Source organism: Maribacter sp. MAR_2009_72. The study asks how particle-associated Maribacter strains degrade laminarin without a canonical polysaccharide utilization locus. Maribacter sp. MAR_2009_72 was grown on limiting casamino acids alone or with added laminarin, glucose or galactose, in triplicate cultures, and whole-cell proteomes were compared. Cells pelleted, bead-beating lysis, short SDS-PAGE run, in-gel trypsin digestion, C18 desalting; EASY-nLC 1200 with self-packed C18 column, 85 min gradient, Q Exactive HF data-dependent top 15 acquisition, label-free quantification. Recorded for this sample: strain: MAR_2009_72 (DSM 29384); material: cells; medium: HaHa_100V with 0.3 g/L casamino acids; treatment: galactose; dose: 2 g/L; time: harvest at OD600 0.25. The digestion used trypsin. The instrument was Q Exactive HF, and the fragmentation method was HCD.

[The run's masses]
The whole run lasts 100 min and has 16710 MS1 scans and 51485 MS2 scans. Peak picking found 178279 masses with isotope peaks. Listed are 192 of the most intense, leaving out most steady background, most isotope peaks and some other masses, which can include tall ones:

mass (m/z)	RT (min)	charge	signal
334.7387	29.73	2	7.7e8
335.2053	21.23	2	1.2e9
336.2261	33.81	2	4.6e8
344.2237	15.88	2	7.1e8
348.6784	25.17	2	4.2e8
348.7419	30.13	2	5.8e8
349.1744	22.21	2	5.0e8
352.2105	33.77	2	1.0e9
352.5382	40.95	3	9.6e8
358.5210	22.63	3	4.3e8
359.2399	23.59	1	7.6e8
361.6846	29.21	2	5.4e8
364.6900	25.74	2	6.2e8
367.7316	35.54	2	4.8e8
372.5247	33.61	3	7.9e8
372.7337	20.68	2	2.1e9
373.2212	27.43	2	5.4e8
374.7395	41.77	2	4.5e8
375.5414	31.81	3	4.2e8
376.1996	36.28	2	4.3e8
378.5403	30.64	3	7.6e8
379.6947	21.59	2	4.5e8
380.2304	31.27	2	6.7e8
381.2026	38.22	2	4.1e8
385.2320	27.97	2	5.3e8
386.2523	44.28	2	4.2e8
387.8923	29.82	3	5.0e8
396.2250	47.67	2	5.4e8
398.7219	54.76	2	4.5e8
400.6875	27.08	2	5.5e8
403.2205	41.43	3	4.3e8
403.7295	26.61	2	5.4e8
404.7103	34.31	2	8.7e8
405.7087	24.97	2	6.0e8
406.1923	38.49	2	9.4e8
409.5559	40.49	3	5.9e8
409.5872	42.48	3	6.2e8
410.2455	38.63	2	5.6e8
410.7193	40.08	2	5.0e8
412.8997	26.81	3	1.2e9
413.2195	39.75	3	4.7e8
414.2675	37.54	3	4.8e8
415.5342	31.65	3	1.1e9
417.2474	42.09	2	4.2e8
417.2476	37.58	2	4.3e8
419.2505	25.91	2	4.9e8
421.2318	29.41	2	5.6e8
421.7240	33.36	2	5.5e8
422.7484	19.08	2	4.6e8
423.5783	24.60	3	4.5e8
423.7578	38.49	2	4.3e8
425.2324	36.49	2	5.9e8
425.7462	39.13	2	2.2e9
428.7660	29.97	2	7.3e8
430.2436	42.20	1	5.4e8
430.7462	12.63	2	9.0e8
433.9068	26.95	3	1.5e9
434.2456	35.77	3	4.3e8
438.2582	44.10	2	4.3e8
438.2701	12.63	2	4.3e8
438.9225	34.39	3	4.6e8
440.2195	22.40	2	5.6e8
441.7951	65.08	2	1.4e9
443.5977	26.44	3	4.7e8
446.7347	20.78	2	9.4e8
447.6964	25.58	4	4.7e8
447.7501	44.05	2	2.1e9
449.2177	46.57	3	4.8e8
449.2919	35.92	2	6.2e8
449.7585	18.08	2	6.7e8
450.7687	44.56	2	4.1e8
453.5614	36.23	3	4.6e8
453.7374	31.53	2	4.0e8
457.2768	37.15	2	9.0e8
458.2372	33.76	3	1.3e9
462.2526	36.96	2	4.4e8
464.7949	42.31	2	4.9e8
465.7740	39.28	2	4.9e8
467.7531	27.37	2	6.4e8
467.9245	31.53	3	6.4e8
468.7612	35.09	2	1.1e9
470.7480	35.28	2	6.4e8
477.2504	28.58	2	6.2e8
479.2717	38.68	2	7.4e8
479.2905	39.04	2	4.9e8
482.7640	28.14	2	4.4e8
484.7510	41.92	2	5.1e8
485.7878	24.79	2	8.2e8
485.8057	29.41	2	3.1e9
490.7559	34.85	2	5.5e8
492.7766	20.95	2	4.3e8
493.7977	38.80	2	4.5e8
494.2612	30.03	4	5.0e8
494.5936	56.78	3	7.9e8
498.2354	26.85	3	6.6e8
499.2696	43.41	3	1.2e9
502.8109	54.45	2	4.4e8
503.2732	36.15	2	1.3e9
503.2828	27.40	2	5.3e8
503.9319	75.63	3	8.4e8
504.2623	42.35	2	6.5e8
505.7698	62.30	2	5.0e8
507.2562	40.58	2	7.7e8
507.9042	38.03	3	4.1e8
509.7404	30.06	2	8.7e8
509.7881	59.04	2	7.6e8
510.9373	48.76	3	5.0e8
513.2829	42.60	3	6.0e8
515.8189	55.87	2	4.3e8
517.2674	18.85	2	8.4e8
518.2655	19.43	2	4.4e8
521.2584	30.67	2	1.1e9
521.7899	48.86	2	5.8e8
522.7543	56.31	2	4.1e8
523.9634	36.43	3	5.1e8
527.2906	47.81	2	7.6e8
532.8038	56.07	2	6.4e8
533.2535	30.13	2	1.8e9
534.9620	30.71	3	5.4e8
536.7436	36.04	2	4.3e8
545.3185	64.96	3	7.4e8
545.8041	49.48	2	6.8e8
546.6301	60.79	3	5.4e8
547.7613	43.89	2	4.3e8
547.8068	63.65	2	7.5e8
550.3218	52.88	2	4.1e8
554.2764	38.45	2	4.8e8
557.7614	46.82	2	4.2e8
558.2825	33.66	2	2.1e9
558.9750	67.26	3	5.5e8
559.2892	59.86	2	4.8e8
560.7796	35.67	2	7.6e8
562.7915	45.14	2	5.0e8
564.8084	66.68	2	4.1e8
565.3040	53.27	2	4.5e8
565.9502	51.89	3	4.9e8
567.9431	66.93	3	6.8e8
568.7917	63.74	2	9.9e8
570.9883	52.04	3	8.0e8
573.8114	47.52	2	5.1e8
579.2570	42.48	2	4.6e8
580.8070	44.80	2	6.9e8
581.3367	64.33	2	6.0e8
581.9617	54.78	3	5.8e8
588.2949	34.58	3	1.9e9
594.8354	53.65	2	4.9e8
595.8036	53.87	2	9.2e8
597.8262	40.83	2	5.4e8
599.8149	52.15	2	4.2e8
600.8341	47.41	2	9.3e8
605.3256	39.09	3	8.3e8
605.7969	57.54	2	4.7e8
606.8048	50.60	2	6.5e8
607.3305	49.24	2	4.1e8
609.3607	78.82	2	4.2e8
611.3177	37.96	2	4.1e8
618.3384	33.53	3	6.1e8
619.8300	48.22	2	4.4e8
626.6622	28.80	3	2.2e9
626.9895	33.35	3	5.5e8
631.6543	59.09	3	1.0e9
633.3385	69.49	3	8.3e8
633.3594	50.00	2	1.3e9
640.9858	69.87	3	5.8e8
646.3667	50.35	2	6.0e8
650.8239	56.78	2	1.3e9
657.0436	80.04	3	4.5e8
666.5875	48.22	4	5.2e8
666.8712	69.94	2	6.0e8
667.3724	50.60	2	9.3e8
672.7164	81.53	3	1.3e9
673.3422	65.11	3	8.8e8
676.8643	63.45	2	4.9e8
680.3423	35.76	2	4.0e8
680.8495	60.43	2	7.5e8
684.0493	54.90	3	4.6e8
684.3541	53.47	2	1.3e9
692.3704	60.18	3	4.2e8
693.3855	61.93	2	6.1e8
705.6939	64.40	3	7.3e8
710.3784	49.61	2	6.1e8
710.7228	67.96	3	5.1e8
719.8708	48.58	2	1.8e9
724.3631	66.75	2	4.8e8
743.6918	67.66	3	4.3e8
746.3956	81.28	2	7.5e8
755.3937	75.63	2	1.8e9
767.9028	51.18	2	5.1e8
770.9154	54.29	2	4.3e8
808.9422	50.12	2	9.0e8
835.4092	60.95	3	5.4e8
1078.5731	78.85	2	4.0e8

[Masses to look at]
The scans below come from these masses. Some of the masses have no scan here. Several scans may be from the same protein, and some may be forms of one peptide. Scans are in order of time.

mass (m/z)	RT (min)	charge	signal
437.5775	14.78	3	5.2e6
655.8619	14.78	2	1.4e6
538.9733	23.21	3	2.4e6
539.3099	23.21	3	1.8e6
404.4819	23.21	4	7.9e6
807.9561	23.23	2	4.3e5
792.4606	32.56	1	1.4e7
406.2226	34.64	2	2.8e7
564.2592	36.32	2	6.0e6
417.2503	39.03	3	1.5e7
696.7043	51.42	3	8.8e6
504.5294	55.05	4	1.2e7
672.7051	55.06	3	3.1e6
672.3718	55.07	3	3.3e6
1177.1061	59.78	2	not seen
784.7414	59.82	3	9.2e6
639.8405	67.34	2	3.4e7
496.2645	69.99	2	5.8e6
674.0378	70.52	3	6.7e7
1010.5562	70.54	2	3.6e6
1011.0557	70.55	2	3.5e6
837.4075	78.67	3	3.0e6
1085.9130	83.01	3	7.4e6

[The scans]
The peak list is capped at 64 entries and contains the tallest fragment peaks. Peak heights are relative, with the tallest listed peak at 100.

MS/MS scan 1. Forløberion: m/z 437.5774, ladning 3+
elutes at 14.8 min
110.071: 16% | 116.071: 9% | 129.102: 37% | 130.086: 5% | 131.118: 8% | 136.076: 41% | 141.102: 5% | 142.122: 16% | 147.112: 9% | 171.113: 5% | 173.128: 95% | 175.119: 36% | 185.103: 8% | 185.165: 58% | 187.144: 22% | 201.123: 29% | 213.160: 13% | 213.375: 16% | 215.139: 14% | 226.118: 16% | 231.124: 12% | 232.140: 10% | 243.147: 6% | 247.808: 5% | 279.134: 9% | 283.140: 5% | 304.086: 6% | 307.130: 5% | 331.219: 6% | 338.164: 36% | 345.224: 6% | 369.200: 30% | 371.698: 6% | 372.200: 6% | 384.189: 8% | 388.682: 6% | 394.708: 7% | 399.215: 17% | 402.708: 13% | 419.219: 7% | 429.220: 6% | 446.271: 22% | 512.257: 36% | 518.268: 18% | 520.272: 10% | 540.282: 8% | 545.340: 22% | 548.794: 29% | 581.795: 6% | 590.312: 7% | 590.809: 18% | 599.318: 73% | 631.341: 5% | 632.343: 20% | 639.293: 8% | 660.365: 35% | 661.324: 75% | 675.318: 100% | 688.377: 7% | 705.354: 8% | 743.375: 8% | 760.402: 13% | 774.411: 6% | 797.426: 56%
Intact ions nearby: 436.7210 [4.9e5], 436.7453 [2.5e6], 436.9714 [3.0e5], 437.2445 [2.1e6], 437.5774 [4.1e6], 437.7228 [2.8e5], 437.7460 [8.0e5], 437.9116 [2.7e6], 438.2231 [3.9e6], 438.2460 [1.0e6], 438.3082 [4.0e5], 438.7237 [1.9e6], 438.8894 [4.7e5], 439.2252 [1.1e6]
Fragment annotation: 110.071 [imm. H], 175.119 [y1], 187.144 [a2], 215.139 [b2], 345.224 [y3], 399.215 [y7++], 446.271 [y4], 540.282 [y10-NH3++], 545.340 [y5], 548.794 [y10++], 590.312 [y11-H2O++], 590.809 [y11-NH3++], 599.318 [y11++], 660.365 [y6], 797.426 [y7]
Sequences that fit: {"ITGNKHDVTGIR": "99%"}
From: a variant or close relative of DUF58 domain-containing protein (SAMN05192540_0955, A0A1H4KIJ0, Maribacter dokdonensis)

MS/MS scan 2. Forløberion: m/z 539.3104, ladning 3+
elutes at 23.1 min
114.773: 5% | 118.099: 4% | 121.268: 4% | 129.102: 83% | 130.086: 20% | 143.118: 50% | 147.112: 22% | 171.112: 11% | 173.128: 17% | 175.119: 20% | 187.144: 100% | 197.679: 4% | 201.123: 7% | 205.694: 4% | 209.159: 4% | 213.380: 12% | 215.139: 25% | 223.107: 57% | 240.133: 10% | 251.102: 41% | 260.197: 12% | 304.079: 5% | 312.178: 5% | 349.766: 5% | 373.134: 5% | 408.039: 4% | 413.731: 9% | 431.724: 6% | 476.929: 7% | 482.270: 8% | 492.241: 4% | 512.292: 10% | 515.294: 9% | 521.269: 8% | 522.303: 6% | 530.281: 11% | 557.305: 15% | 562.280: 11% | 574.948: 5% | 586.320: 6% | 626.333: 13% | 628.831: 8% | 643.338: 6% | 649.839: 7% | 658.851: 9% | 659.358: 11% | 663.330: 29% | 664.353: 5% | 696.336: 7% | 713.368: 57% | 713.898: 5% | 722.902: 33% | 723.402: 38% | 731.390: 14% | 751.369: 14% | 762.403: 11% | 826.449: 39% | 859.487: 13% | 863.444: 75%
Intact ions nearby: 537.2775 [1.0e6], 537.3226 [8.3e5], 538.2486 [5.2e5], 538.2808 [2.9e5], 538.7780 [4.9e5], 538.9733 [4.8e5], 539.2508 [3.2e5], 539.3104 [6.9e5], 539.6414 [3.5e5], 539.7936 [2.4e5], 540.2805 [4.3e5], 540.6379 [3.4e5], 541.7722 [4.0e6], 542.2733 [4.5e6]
Fragment annotation: 129.102 [y1-H2O], 130.086 [y1-NH3], 143.118 [a2], 147.112 [y1], 171.112 [b2], 260.197 [y2], 482.270 [y12+++], 515.294 [y13+++], 628.831 [b11++], 643.338 [b6], 658.851 [y11++], 659.358 [y11++ isotope], 713.898 [y12-H2O++], 722.902 [y12++], 723.402 [y12++ isotope], 731.390 [y6], 859.487 [y7]
Sequences that fit: {"AVKENTLKDEQVLK picked at isotope +1": "99%"}

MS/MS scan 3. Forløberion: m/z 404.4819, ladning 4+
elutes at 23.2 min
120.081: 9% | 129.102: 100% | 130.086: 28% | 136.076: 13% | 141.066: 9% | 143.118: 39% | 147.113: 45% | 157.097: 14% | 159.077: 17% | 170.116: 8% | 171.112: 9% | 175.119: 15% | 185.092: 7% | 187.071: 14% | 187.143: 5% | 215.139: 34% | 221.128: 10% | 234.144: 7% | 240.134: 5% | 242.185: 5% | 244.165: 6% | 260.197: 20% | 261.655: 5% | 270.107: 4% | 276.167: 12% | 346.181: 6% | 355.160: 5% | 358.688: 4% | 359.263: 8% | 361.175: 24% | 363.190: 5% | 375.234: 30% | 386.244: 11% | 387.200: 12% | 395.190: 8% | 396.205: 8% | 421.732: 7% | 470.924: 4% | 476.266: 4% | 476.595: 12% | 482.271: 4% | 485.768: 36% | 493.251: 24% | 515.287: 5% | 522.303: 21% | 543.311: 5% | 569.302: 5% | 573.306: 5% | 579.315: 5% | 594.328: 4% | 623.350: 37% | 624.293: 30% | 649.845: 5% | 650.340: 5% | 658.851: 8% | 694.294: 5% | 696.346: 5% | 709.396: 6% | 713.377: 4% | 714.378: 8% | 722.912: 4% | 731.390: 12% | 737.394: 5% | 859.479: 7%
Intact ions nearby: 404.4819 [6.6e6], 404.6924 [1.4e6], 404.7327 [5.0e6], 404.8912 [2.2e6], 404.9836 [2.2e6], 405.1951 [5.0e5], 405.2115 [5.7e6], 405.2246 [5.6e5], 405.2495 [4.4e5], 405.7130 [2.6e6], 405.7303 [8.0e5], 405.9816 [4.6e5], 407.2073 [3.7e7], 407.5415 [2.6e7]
Fragment annotation: 129.102 [y1-H2O], 130.086 [y1-NH3], 143.118 [a2], 147.113 [y1], 171.112 [b2], 242.185 [y2-H2O], 244.165 [y4++], 260.197 [y2], 359.263 [y3], 421.732 [y7-NH3++], 482.271 [y12+++], 515.287 [y13+++], 594.328 [y10++], 649.845 [y11-H2O++], 650.340 [y11-NH3++], 658.851 [y11++], 713.377 [y6-H2O], 714.378 [y6-NH3], 722.912 [y12++], 731.390 [y6], 859.479 [y7]
Sequences that fit: {"AVKENTLKDEQVLK": "99%"}

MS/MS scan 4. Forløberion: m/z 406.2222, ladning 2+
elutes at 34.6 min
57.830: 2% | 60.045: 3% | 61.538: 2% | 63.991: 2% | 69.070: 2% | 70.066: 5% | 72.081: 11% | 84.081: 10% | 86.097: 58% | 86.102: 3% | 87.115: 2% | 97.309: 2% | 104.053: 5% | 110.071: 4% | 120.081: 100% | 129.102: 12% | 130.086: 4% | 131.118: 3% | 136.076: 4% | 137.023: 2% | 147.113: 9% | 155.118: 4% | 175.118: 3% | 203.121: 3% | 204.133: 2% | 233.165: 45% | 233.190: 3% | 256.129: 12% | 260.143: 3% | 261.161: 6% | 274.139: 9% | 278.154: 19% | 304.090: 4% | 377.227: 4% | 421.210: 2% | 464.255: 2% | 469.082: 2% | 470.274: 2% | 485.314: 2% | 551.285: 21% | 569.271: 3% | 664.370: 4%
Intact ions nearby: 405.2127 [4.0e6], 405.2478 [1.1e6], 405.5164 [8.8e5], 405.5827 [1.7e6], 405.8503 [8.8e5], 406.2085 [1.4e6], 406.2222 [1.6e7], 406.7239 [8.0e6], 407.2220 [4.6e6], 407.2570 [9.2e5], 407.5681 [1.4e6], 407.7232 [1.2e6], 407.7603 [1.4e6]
Fragment annotation: 60.045 [imm. S], 72.081 [imm. V], 84.081 [imm. K-NH3], 86.097 [imm. L/I], 104.053 [imm. M], 120.081 [imm. F], 129.102 [y1-H2O], 130.086 [y1-NH3], 147.113 [y1], 233.165 [a2], 256.129 [SSV-H2O internal], 260.143 [y2-H2O], 261.161 [b2], 274.139 [SSV internal], 278.154 [y2], 377.227 [y3], 464.255 [y4], 551.285 [y5], 664.370 [y6]
Sequences that fit: {"FLSSVMK": "99%"}
From: DUF58 domain-containing protein (SAMN05192540_0955, A0A1H4KIJ0, Maribacter dokdonensis)

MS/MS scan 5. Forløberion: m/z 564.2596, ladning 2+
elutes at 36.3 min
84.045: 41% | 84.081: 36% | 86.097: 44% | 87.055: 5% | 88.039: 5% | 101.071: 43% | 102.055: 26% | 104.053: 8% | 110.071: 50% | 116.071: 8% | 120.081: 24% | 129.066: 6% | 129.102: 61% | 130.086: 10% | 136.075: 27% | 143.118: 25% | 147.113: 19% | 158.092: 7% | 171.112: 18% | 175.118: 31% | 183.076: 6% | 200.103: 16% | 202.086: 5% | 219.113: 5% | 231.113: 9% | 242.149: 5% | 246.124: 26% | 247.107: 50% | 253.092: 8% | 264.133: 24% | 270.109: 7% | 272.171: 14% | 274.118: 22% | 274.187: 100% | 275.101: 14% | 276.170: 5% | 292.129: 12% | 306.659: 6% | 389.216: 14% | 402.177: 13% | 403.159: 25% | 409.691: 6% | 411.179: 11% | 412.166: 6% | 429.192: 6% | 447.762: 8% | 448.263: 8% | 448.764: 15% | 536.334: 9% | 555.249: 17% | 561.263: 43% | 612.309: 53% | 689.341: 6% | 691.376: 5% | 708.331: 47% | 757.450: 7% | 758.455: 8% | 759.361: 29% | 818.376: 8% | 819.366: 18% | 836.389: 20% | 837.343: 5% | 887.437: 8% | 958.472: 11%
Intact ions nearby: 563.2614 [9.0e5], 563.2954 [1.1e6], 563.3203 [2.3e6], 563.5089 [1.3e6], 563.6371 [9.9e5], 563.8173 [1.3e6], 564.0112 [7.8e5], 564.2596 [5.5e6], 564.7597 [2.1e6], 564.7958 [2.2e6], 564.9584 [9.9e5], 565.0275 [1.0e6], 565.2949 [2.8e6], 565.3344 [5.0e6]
Fragment annotation: 84.045 [imm. Q-NH3], 88.039 [imm. D], 101.071 [a1], 120.081 [imm. F], 136.075 [imm. Y], 158.092 [y1-NH3], 175.118 [y1], 264.133 [a2], 274.118 [b2-H2O], 274.187 [y2], 275.101 [b2-NH3], 292.129 [b2], 389.216 [y3], 402.177 [b3-H2O], 403.159 [b3-NH3], 409.691 [y7-H2O++], 555.249 [parent-H2O++], 561.263 [y5], 708.331 [y6], 818.376 [y7-H2O], 819.366 [y7-NH3], 836.389 [y7]
Sequences that fit: {"QYQFGDDVR": "99%"}
From: DUF58 domain-containing protein (SAMN05192540_0955, A0A1H4KIJ0, Maribacter dokdonensis)

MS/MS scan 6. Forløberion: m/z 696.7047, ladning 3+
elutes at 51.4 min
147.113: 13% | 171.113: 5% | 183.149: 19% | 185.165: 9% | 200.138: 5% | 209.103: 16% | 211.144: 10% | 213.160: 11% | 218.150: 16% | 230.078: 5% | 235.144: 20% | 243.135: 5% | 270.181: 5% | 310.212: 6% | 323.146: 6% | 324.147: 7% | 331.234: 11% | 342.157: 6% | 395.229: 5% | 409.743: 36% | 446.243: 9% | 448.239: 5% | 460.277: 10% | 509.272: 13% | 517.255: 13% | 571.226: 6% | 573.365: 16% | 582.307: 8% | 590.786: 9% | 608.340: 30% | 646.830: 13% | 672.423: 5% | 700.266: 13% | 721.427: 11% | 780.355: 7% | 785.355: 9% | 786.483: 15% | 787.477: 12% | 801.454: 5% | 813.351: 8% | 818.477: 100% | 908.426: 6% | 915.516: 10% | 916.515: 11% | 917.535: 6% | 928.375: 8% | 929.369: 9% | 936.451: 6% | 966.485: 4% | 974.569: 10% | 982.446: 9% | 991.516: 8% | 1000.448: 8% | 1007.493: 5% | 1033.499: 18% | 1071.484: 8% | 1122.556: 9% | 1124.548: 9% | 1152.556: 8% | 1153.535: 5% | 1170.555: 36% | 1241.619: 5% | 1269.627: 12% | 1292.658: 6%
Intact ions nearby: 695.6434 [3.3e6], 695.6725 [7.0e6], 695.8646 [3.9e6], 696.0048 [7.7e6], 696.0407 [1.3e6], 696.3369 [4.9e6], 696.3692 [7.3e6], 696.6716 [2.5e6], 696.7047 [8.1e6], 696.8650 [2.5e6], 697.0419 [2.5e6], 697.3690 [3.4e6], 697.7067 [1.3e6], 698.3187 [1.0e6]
Fragment annotation: -
Sequences that fit: unidentified
Seems to contain ions of: GFHNDELDNQENVLEIAK (3+, m/z 695.67): 147.113 [y1], 218.150 [y2], 331.234 [y3], 342.157 [b3], 460.277 [y4], 571.226 [b5], 573.365 [y5], 700.266 [b6], 813.351 [b7], 915.516 [y8], 928.375 [b8]

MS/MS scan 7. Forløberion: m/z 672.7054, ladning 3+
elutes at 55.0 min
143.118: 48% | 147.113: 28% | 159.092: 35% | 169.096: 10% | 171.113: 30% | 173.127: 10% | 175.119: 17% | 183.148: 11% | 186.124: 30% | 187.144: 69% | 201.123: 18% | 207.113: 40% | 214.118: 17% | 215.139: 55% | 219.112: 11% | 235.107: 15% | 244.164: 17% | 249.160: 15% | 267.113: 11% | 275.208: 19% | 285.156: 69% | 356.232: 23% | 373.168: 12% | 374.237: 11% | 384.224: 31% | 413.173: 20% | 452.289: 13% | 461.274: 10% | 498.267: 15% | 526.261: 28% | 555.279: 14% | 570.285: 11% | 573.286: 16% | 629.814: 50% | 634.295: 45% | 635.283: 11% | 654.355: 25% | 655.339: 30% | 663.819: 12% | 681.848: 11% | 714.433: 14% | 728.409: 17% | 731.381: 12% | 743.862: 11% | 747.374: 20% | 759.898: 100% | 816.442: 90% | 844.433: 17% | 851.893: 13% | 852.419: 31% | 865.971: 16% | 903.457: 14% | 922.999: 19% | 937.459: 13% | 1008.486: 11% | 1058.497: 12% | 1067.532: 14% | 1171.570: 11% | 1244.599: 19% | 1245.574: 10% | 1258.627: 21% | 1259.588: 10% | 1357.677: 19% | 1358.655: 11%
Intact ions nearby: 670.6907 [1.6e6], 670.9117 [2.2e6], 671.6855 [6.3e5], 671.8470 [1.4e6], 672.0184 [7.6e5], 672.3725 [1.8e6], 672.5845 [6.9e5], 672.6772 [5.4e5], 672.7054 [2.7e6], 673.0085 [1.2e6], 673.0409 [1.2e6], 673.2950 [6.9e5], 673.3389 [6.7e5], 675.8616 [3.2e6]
Fragment annotation: 143.118 [a2], 147.113 [y1], 159.092 [imm. W], 171.113 [b2], 275.208 [y2], 285.156 [b3], 384.224 [b4], 573.286 [y9-NH3++], 681.848 [y11++], 731.381 [y12++], 759.898 [y13++], 816.442 [y14++], 865.971 [y15++], 922.999 [y16++], 1258.627 [y10-NH3]
Sequences that fit: {"GLNVIGVSLDRTEEAWKK picked at isotope +1": "90%"}

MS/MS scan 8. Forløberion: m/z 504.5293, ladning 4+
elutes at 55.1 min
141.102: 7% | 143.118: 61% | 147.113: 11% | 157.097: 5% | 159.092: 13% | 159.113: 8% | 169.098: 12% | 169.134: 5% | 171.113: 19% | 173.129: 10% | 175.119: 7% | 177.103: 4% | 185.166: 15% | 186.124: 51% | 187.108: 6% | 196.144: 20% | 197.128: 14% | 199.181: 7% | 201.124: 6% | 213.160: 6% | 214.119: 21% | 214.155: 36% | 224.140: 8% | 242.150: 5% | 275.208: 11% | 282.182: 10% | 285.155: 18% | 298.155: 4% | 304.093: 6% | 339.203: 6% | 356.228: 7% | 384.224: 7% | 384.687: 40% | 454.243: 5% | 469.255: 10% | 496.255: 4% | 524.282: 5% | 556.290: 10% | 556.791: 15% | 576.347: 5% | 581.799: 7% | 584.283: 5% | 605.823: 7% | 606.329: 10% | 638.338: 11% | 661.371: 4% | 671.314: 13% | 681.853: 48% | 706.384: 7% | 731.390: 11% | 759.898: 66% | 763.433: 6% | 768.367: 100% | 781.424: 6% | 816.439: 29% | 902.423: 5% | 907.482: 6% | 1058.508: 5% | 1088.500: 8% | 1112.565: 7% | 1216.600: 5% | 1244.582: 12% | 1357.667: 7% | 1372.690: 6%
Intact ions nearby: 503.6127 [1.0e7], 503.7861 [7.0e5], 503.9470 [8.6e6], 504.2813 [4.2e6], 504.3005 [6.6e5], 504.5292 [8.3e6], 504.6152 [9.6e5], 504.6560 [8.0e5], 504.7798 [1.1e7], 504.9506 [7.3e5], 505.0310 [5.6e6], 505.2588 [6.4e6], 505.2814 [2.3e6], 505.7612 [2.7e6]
Fragment annotation: 143.118 [a2], 147.113 [y1], 159.092 [imm. W], 171.113 [b2], 275.208 [y2], 285.155 [b3], 356.228 [a4], 384.224 [b4], 524.282 [y8++], 581.799 [y9++], 638.338 [y10++], 661.371 [y5], 681.853 [y11++], 731.390 [y12++], 759.898 [y13++], 816.439 [y14++]
Sequences that fit: {"GLNVIGVSLDRTEEAWKK": "99%"}
Likely also present: QIPSDFFR (2+, m/z 505.26): 175.119 [y1], 242.150 [b2], 339.203 [b3], 469.255 [y3], 584.283 [y4], 671.314 [y5], 768.367 [y6]

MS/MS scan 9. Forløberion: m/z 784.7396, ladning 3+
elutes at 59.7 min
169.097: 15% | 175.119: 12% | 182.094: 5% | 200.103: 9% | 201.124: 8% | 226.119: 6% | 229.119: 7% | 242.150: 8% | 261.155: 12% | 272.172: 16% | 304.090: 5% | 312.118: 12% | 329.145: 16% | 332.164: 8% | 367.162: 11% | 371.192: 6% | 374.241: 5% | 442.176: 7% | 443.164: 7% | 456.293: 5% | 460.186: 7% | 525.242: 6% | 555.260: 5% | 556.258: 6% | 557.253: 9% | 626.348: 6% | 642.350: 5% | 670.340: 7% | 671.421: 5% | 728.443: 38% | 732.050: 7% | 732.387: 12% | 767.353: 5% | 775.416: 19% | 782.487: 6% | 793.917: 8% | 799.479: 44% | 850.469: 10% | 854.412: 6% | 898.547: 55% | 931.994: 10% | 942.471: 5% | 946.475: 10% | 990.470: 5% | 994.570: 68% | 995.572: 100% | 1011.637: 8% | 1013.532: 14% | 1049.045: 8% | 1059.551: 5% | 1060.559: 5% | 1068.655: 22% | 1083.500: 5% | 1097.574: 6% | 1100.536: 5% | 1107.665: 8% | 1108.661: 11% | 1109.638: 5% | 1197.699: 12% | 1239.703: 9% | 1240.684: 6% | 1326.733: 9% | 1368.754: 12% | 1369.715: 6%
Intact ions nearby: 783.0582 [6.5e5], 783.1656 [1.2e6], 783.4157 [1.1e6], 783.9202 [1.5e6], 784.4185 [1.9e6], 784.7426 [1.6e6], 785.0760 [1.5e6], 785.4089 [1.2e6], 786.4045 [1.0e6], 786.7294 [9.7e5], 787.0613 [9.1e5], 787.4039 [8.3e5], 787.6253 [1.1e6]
Fragment annotation: 261.155 [y2], 374.241 [y3], 732.050 [y19+++], 732.387 [y19+++ isotope], 793.917 [y14++], 850.469 [y15++], 931.994 [y16++], 946.475 [y8], 1013.532 [y17++], 1049.045 [y18++], 1059.551 [y9], 1060.559 [y9 isotope], 1097.574 [y19++]
Sequences that fit: {"SAPAYYLNLGDKINETDIINK": "90%"}

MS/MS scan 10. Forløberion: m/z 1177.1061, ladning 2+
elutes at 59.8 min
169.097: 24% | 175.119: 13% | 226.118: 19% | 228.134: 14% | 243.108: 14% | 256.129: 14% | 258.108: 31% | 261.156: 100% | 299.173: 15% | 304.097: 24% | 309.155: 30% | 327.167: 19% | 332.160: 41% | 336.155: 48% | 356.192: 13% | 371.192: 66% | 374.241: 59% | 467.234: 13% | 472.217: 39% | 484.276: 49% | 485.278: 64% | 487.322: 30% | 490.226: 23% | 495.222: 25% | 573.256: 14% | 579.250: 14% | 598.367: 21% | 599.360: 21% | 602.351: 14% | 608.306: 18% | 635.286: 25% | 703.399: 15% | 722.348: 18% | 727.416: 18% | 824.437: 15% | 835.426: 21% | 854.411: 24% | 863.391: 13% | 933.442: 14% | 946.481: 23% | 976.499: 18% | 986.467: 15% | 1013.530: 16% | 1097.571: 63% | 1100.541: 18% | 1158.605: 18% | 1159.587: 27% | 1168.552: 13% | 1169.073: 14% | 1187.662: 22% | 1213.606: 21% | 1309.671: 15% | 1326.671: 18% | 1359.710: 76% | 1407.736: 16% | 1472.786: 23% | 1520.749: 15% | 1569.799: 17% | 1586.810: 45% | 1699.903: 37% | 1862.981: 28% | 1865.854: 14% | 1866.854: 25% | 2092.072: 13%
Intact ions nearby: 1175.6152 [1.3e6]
Fragment annotation: 169.097 [AP internal], 228.134 [a3], 256.129 [b3], 261.156 [y2], 299.173 [a4], 309.155 [b4-H2O], 327.167 [b4], 332.160 [PAY internal], 374.241 [y3], 472.217 [b5-H2O], 487.322 [y4], 490.226 [b5], 495.222 [PAYY internal], 602.351 [y5], 608.306 [PAYYL internal], 635.286 [b6-H2O], 703.399 [y6], 722.348 [PAYYLN internal], 863.391 [b8-NH3], 933.442 [b17++], 946.481 [y8], 1013.530 [y17++], 1097.571 [y19++], 1187.662 [y10], 1359.710 [y12], 1472.786 [y13], 1520.749 [b14], 1569.799 [y14-NH3], 1586.810 [y14], 1699.903 [y15], 1862.981 [y16], 2092.072 [b19]
Sequences that fit: {"SAPAYYLNLGDKINETDIINK picked at isotope +1": "99%"}

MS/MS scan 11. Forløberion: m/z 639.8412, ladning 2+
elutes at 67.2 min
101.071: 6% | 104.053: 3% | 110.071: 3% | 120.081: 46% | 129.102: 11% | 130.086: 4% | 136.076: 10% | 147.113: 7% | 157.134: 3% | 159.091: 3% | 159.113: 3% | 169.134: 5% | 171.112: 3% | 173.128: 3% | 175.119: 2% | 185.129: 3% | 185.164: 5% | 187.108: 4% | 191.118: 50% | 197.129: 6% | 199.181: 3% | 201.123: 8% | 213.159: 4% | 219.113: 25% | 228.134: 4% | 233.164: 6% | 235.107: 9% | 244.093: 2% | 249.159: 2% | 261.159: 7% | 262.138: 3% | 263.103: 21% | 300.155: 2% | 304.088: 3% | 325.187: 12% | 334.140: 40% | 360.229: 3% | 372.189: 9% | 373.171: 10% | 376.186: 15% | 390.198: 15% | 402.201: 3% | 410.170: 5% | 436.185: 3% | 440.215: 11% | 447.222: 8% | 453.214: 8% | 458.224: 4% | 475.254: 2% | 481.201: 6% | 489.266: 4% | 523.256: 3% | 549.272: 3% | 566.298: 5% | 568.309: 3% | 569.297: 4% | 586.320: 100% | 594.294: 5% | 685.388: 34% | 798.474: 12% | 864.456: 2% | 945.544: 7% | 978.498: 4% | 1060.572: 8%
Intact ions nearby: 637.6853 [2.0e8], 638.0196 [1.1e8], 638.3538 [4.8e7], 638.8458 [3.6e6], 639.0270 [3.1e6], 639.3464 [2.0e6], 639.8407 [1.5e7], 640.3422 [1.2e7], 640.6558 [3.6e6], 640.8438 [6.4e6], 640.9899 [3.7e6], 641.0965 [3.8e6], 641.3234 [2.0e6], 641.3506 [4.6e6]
Fragment annotation: 101.071 [imm. Q], 120.081 [imm. F], 129.102 [y1-H2O], 130.086 [y1-NH3], 147.113 [y1], 169.134 [VP-CO internal], 185.164 [LV-CO internal], 191.118 [a2], 197.129 [VP internal], 213.159 [LV internal], 219.113 [b2], 228.134 [VQ internal], 233.164 [FL-CO internal], 235.107 [FD-CO internal], 244.093 [QD internal], 261.159 [FL internal], 262.138 [y2], 263.103 [FD internal], 325.187 [PVQ internal], 334.140 [b3], 360.229 [FLV internal], 372.189 [y3-H2O], 373.171 [y3-NH3], 376.186 [DFL internal], 390.198 [y3], 410.170 [FDF internal], 440.215 [PVQD internal], 475.254 [DFLV internal], 489.266 [y4], 523.256 [FDFL internal], 566.298 [a5], 568.309 [y5-H2O], 569.297 [y5-NH3], 586.320 [y5], 594.294 [b5], 685.388 [y6], 798.474 [y7], 945.544 [y8], 1060.572 [y9]
Sequences that fit: {"AFDFLVPVQDK": "99%"}

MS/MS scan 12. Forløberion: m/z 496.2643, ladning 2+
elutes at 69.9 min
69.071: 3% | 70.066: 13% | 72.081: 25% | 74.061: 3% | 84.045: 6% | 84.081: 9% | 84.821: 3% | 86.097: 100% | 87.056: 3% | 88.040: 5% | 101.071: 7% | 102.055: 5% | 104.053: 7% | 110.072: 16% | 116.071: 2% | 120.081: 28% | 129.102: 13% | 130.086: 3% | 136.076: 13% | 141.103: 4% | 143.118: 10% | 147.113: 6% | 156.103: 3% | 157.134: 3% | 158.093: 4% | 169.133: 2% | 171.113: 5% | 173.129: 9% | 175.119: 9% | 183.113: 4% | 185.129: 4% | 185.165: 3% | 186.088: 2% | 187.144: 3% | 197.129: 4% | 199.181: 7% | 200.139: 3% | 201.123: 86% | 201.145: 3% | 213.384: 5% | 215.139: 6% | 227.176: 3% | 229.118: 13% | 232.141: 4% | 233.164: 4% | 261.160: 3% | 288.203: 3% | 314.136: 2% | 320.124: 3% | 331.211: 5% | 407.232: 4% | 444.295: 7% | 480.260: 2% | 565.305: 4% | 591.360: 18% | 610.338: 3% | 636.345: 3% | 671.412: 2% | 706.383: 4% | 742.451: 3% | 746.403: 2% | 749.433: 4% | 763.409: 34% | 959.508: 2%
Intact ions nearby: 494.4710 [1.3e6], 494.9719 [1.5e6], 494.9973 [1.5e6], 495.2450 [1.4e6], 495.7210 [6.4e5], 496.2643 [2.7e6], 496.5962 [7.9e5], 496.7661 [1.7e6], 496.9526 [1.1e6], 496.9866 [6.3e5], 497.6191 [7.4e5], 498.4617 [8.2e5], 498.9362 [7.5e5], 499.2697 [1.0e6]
Fragment annotation: 72.081 [imm. V], 86.097 [imm. L/I], 88.040 [a1], 120.081 [imm. F], 143.118 [IG-CO internal], 158.093 [y1-NH3], 171.113 [IG internal], 175.119 [y1], 201.123 [a2], 229.118 [b2], 232.141 [y2], 233.164 [FL-CO internal], 261.160 [FL internal], 320.124 [GDF internal], 331.211 [y3], 444.295 [y4], 591.360 [y5], 706.383 [y6], 763.409 [y7]
Sequences that fit: {"DIGDFLVGR": "99%"}

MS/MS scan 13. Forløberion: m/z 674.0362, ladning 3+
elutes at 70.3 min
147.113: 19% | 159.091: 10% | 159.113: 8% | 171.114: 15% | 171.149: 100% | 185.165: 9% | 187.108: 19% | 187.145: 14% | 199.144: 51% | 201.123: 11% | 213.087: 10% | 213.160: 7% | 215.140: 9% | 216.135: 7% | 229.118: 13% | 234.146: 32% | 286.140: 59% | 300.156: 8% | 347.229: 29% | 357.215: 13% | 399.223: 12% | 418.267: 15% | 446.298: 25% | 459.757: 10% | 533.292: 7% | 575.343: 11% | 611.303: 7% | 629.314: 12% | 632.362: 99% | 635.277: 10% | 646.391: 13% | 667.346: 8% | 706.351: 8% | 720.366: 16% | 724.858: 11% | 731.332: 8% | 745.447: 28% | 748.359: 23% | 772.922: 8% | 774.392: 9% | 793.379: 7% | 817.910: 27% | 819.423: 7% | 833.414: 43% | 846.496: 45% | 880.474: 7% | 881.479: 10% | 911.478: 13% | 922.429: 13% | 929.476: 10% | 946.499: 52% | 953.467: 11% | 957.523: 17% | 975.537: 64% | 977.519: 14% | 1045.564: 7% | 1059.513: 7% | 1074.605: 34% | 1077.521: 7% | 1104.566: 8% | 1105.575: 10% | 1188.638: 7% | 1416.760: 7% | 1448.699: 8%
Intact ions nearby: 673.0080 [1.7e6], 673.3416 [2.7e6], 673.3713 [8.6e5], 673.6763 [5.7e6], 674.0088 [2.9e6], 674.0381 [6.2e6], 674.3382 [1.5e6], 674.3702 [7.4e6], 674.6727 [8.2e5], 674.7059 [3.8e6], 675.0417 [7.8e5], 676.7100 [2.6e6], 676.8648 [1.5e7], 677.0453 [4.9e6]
Fragment annotation: 147.113 [y1], 171.149 [a2], 185.165 [IV-CO internal], 199.144 [b2], 201.123 [LS internal], 213.160 [IV internal], 215.140 [y4-NH3++], 216.135 [y2-H2O], 229.118 [VE internal], 234.146 [y2], 300.156 [LGE internal], 347.229 [y3], 399.223 [LGEV internal], 446.298 [y4], 575.343 [y5], 632.362 [y6], 745.447 [y7], 833.414 [b7], 846.496 [y8], 911.478 [y16++], 929.476 [b8-NH3], 946.499 [b8], 957.523 [y9-H2O], 975.537 [y9], 1045.564 [b9], 1074.605 [y10], 1416.760 [y13]
Sequences that fit: {"VVYNKDNIVETLGEVLSK": "99%"}
Likely also present: LGDVSVDDLSHYAIDGTIK (3+, m/z 673.34): 171.114 [b2], 286.140 [b3], 418.267 [y4], 533.292 [y5], 880.474 [y8], 1104.566 [y10]

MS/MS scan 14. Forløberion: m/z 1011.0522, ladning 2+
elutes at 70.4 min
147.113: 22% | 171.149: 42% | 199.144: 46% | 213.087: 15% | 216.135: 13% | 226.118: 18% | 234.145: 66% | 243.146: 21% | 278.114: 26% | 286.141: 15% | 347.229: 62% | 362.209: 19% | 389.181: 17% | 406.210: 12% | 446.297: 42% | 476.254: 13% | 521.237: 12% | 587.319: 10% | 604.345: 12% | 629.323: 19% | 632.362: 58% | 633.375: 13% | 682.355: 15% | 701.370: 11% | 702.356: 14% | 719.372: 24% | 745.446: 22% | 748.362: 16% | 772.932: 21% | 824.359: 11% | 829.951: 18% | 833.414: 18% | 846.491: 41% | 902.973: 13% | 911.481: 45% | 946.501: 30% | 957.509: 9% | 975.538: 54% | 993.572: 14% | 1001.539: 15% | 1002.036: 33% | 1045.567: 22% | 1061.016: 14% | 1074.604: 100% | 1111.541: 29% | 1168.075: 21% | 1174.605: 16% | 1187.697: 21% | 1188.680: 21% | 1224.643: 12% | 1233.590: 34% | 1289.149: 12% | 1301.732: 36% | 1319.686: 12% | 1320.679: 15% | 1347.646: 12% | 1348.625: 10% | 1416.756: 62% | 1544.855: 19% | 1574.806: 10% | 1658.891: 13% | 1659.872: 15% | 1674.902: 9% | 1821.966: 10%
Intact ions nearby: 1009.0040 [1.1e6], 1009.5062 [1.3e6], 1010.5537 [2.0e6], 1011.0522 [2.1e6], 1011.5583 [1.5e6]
Fragment annotation: 147.113 [y1], 171.149 [a2], 199.144 [b2], 216.135 [y2-H2O], 234.145 [y2], 243.146 [NK internal], 278.114 [YN internal], 286.141 [GEV internal], 347.229 [y3], 362.209 [b3], 406.210 [YNK internal], 446.297 [y4], 476.254 [b4], 521.237 [YNKD internal], 587.319 [b5-NH3], 604.345 [b5], 629.323 [b11-H2O++], 632.362 [y6], 719.372 [b6], 745.446 [y7], 772.932 [y14++], 829.951 [y15++], 833.414 [b7], 846.491 [y8], 902.973 [y16-NH3++], 911.481 [y16++], 946.501 [b8], 975.538 [y9], 1001.539 [parent-H2O++], 1002.036 [parent-NH3++], 1045.567 [b9], 1074.604 [y10], 1174.605 [b10], 1187.697 [y11], 1301.732 [y12], 1416.756 [y13], 1544.855 [y14], 1574.806 [b14], 1658.891 [y15], 1821.966 [y16]
Sequences that fit: {"VVYNKDNIVETLGEVLSK picked at isotope +1": "99%"}

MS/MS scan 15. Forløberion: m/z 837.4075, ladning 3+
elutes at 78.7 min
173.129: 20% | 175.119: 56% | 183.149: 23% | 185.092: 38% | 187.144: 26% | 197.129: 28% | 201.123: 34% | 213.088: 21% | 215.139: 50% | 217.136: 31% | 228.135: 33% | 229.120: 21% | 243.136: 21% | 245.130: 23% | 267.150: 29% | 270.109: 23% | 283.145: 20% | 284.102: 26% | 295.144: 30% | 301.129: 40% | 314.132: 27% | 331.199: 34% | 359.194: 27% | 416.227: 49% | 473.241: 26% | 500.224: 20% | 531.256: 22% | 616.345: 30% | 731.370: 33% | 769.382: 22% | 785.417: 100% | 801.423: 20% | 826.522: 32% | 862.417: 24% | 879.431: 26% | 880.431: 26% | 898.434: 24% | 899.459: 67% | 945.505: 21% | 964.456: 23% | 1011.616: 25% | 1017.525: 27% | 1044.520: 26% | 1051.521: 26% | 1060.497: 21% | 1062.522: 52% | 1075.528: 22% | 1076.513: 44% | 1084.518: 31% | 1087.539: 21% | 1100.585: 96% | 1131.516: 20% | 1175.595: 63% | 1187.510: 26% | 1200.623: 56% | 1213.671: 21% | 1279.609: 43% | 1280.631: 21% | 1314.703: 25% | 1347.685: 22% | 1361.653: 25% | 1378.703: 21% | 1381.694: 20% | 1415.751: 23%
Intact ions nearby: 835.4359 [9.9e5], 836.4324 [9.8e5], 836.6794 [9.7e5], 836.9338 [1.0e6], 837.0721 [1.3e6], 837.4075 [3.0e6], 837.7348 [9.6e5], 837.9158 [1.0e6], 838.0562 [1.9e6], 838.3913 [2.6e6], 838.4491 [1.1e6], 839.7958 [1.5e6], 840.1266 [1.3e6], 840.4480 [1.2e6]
Fragment annotation: 175.119 [y1], 270.109 [b3-H2O], 785.417 [y7], 899.459 [y8], 1044.520 [y9-H2O], 1062.522 [y9]
Sequences that fit: {"ASELTEGNAWFQLYNPVDDAIR picked at isotope +1": "60%", "something unlisted": "40%"}
From: Alpha-hydroxy acid oxidase (V1I91_01280, A0ABU7IP06, Maribacter cobaltidurans), if the peptide is right

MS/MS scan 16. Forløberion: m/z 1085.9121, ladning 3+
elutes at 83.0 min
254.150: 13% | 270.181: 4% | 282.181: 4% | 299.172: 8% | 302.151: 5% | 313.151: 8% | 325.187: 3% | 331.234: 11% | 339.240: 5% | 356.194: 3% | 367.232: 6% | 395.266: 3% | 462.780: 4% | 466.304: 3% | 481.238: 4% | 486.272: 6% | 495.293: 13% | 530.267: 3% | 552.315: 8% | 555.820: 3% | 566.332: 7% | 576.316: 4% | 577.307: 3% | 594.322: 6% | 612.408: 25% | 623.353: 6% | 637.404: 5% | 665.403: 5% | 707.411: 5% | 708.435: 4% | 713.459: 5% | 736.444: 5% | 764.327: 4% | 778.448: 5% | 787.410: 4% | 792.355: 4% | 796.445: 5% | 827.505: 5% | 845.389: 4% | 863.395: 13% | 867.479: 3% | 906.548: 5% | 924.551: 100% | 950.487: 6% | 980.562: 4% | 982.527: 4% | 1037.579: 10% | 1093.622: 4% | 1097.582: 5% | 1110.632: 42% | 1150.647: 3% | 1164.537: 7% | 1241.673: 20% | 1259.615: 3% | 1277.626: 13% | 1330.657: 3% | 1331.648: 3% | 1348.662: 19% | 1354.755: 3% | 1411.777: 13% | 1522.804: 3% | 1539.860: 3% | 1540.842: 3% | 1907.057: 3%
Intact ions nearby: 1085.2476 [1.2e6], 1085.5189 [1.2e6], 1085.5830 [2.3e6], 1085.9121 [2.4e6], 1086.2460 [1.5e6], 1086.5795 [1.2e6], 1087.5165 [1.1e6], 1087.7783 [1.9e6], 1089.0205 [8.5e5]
Fragment annotation: 254.150 [PVG internal], 270.181 [b3], 282.181 [IAP internal], 299.172 [GLQ internal], 302.151 [LGM internal], 325.187 [APVG internal], 331.234 [y3], 356.194 [GLQG internal], 367.232 [PVGL internal], 395.266 [PAIL internal], 466.304 [PAILA internal], 486.272 [PFGIA internal], 495.293 [PVGLQ internal], 530.267 [b5], 552.315 [PVGLQG internal], 612.408 [y6], 792.355 [b7], 845.389 [b8-H2O], 863.395 [b8], 1037.579 [y20-H2O++], 1164.537 [b11], 1259.615 [b12-H2O], 1277.626 [b12], 1330.657 [b13-H2O], 1331.648 [b13-H2O isotope], 1348.662 [b13]
Sequences that fit: {"VLGMEFDAPFGIAPVGLQGLM[+15.9949]WPNSPAILAK": "90%"}
From: Alpha-hydroxy acid oxidase (V1I91_01280, A0ABU7IP06, Maribacter cobaltidurans)

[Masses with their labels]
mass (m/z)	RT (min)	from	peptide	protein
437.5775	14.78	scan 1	ITGNKHDVTGIR	a variant or close relative of DUF58 domain-containing protein (A0A1H4KIJ0)
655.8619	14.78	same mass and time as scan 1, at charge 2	ITGNKHDVTGIR	a variant or close relative of DUF58 domain-containing protein (A0A1H4KIJ0)
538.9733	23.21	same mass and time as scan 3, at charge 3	AVKENTLKDEQVLK	-
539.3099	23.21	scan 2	AVKENTLKDEQVLK picked at isotope +1	-
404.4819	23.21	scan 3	AVKENTLKDEQVLK	-
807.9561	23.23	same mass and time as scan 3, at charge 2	AVKENTLKDEQVLK	-
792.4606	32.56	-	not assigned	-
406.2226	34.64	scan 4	FLSSVMK	DUF58 domain-containing protein (A0A1H4KIJ0)
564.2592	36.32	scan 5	QYQFGDDVR	DUF58 domain-containing protein (A0A1H4KIJ0)
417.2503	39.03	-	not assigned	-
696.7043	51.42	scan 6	not assigned	-
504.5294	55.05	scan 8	GLNVIGVSLDRTEEAWKK	-
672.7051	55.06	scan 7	GLNVIGVSLDRTEEAWKK picked at isotope +1	-
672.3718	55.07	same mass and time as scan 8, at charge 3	GLNVIGVSLDRTEEAWKK	-
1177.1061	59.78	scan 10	SAPAYYLNLGDKINETDIINK picked at isotope +1	-
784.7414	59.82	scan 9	SAPAYYLNLGDKINETDIINK	-
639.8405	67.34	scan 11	AFDFLVPVQDK	-
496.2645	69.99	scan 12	DIGDFLVGR	-
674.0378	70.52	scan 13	VVYNKDNIVETLGEVLSK	-
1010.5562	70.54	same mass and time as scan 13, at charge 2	VVYNKDNIVETLGEVLSK	-
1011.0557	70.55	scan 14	VVYNKDNIVETLGEVLSK picked at isotope +1	-
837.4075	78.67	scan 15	ASELTEGNAWFQLYNPVDDAIR picked at isotope +1 (uncertain)	Alpha-hydroxy acid oxidase (A0ABU7IP06), if the peptide is right
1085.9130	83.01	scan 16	VLGMEFDAPFGIAPVGLQGLM[+15.9949]WPNSPAILAK	Alpha-hydroxy acid oxidase (A0ABU7IP06)

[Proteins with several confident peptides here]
- Scans 1, 4 and 5: 3 peptides of DUF58 domain-containing protein (SAMN05192540_0955, A0A1H4KIJ0, Maribacter dokdonensis) or of its close relatives.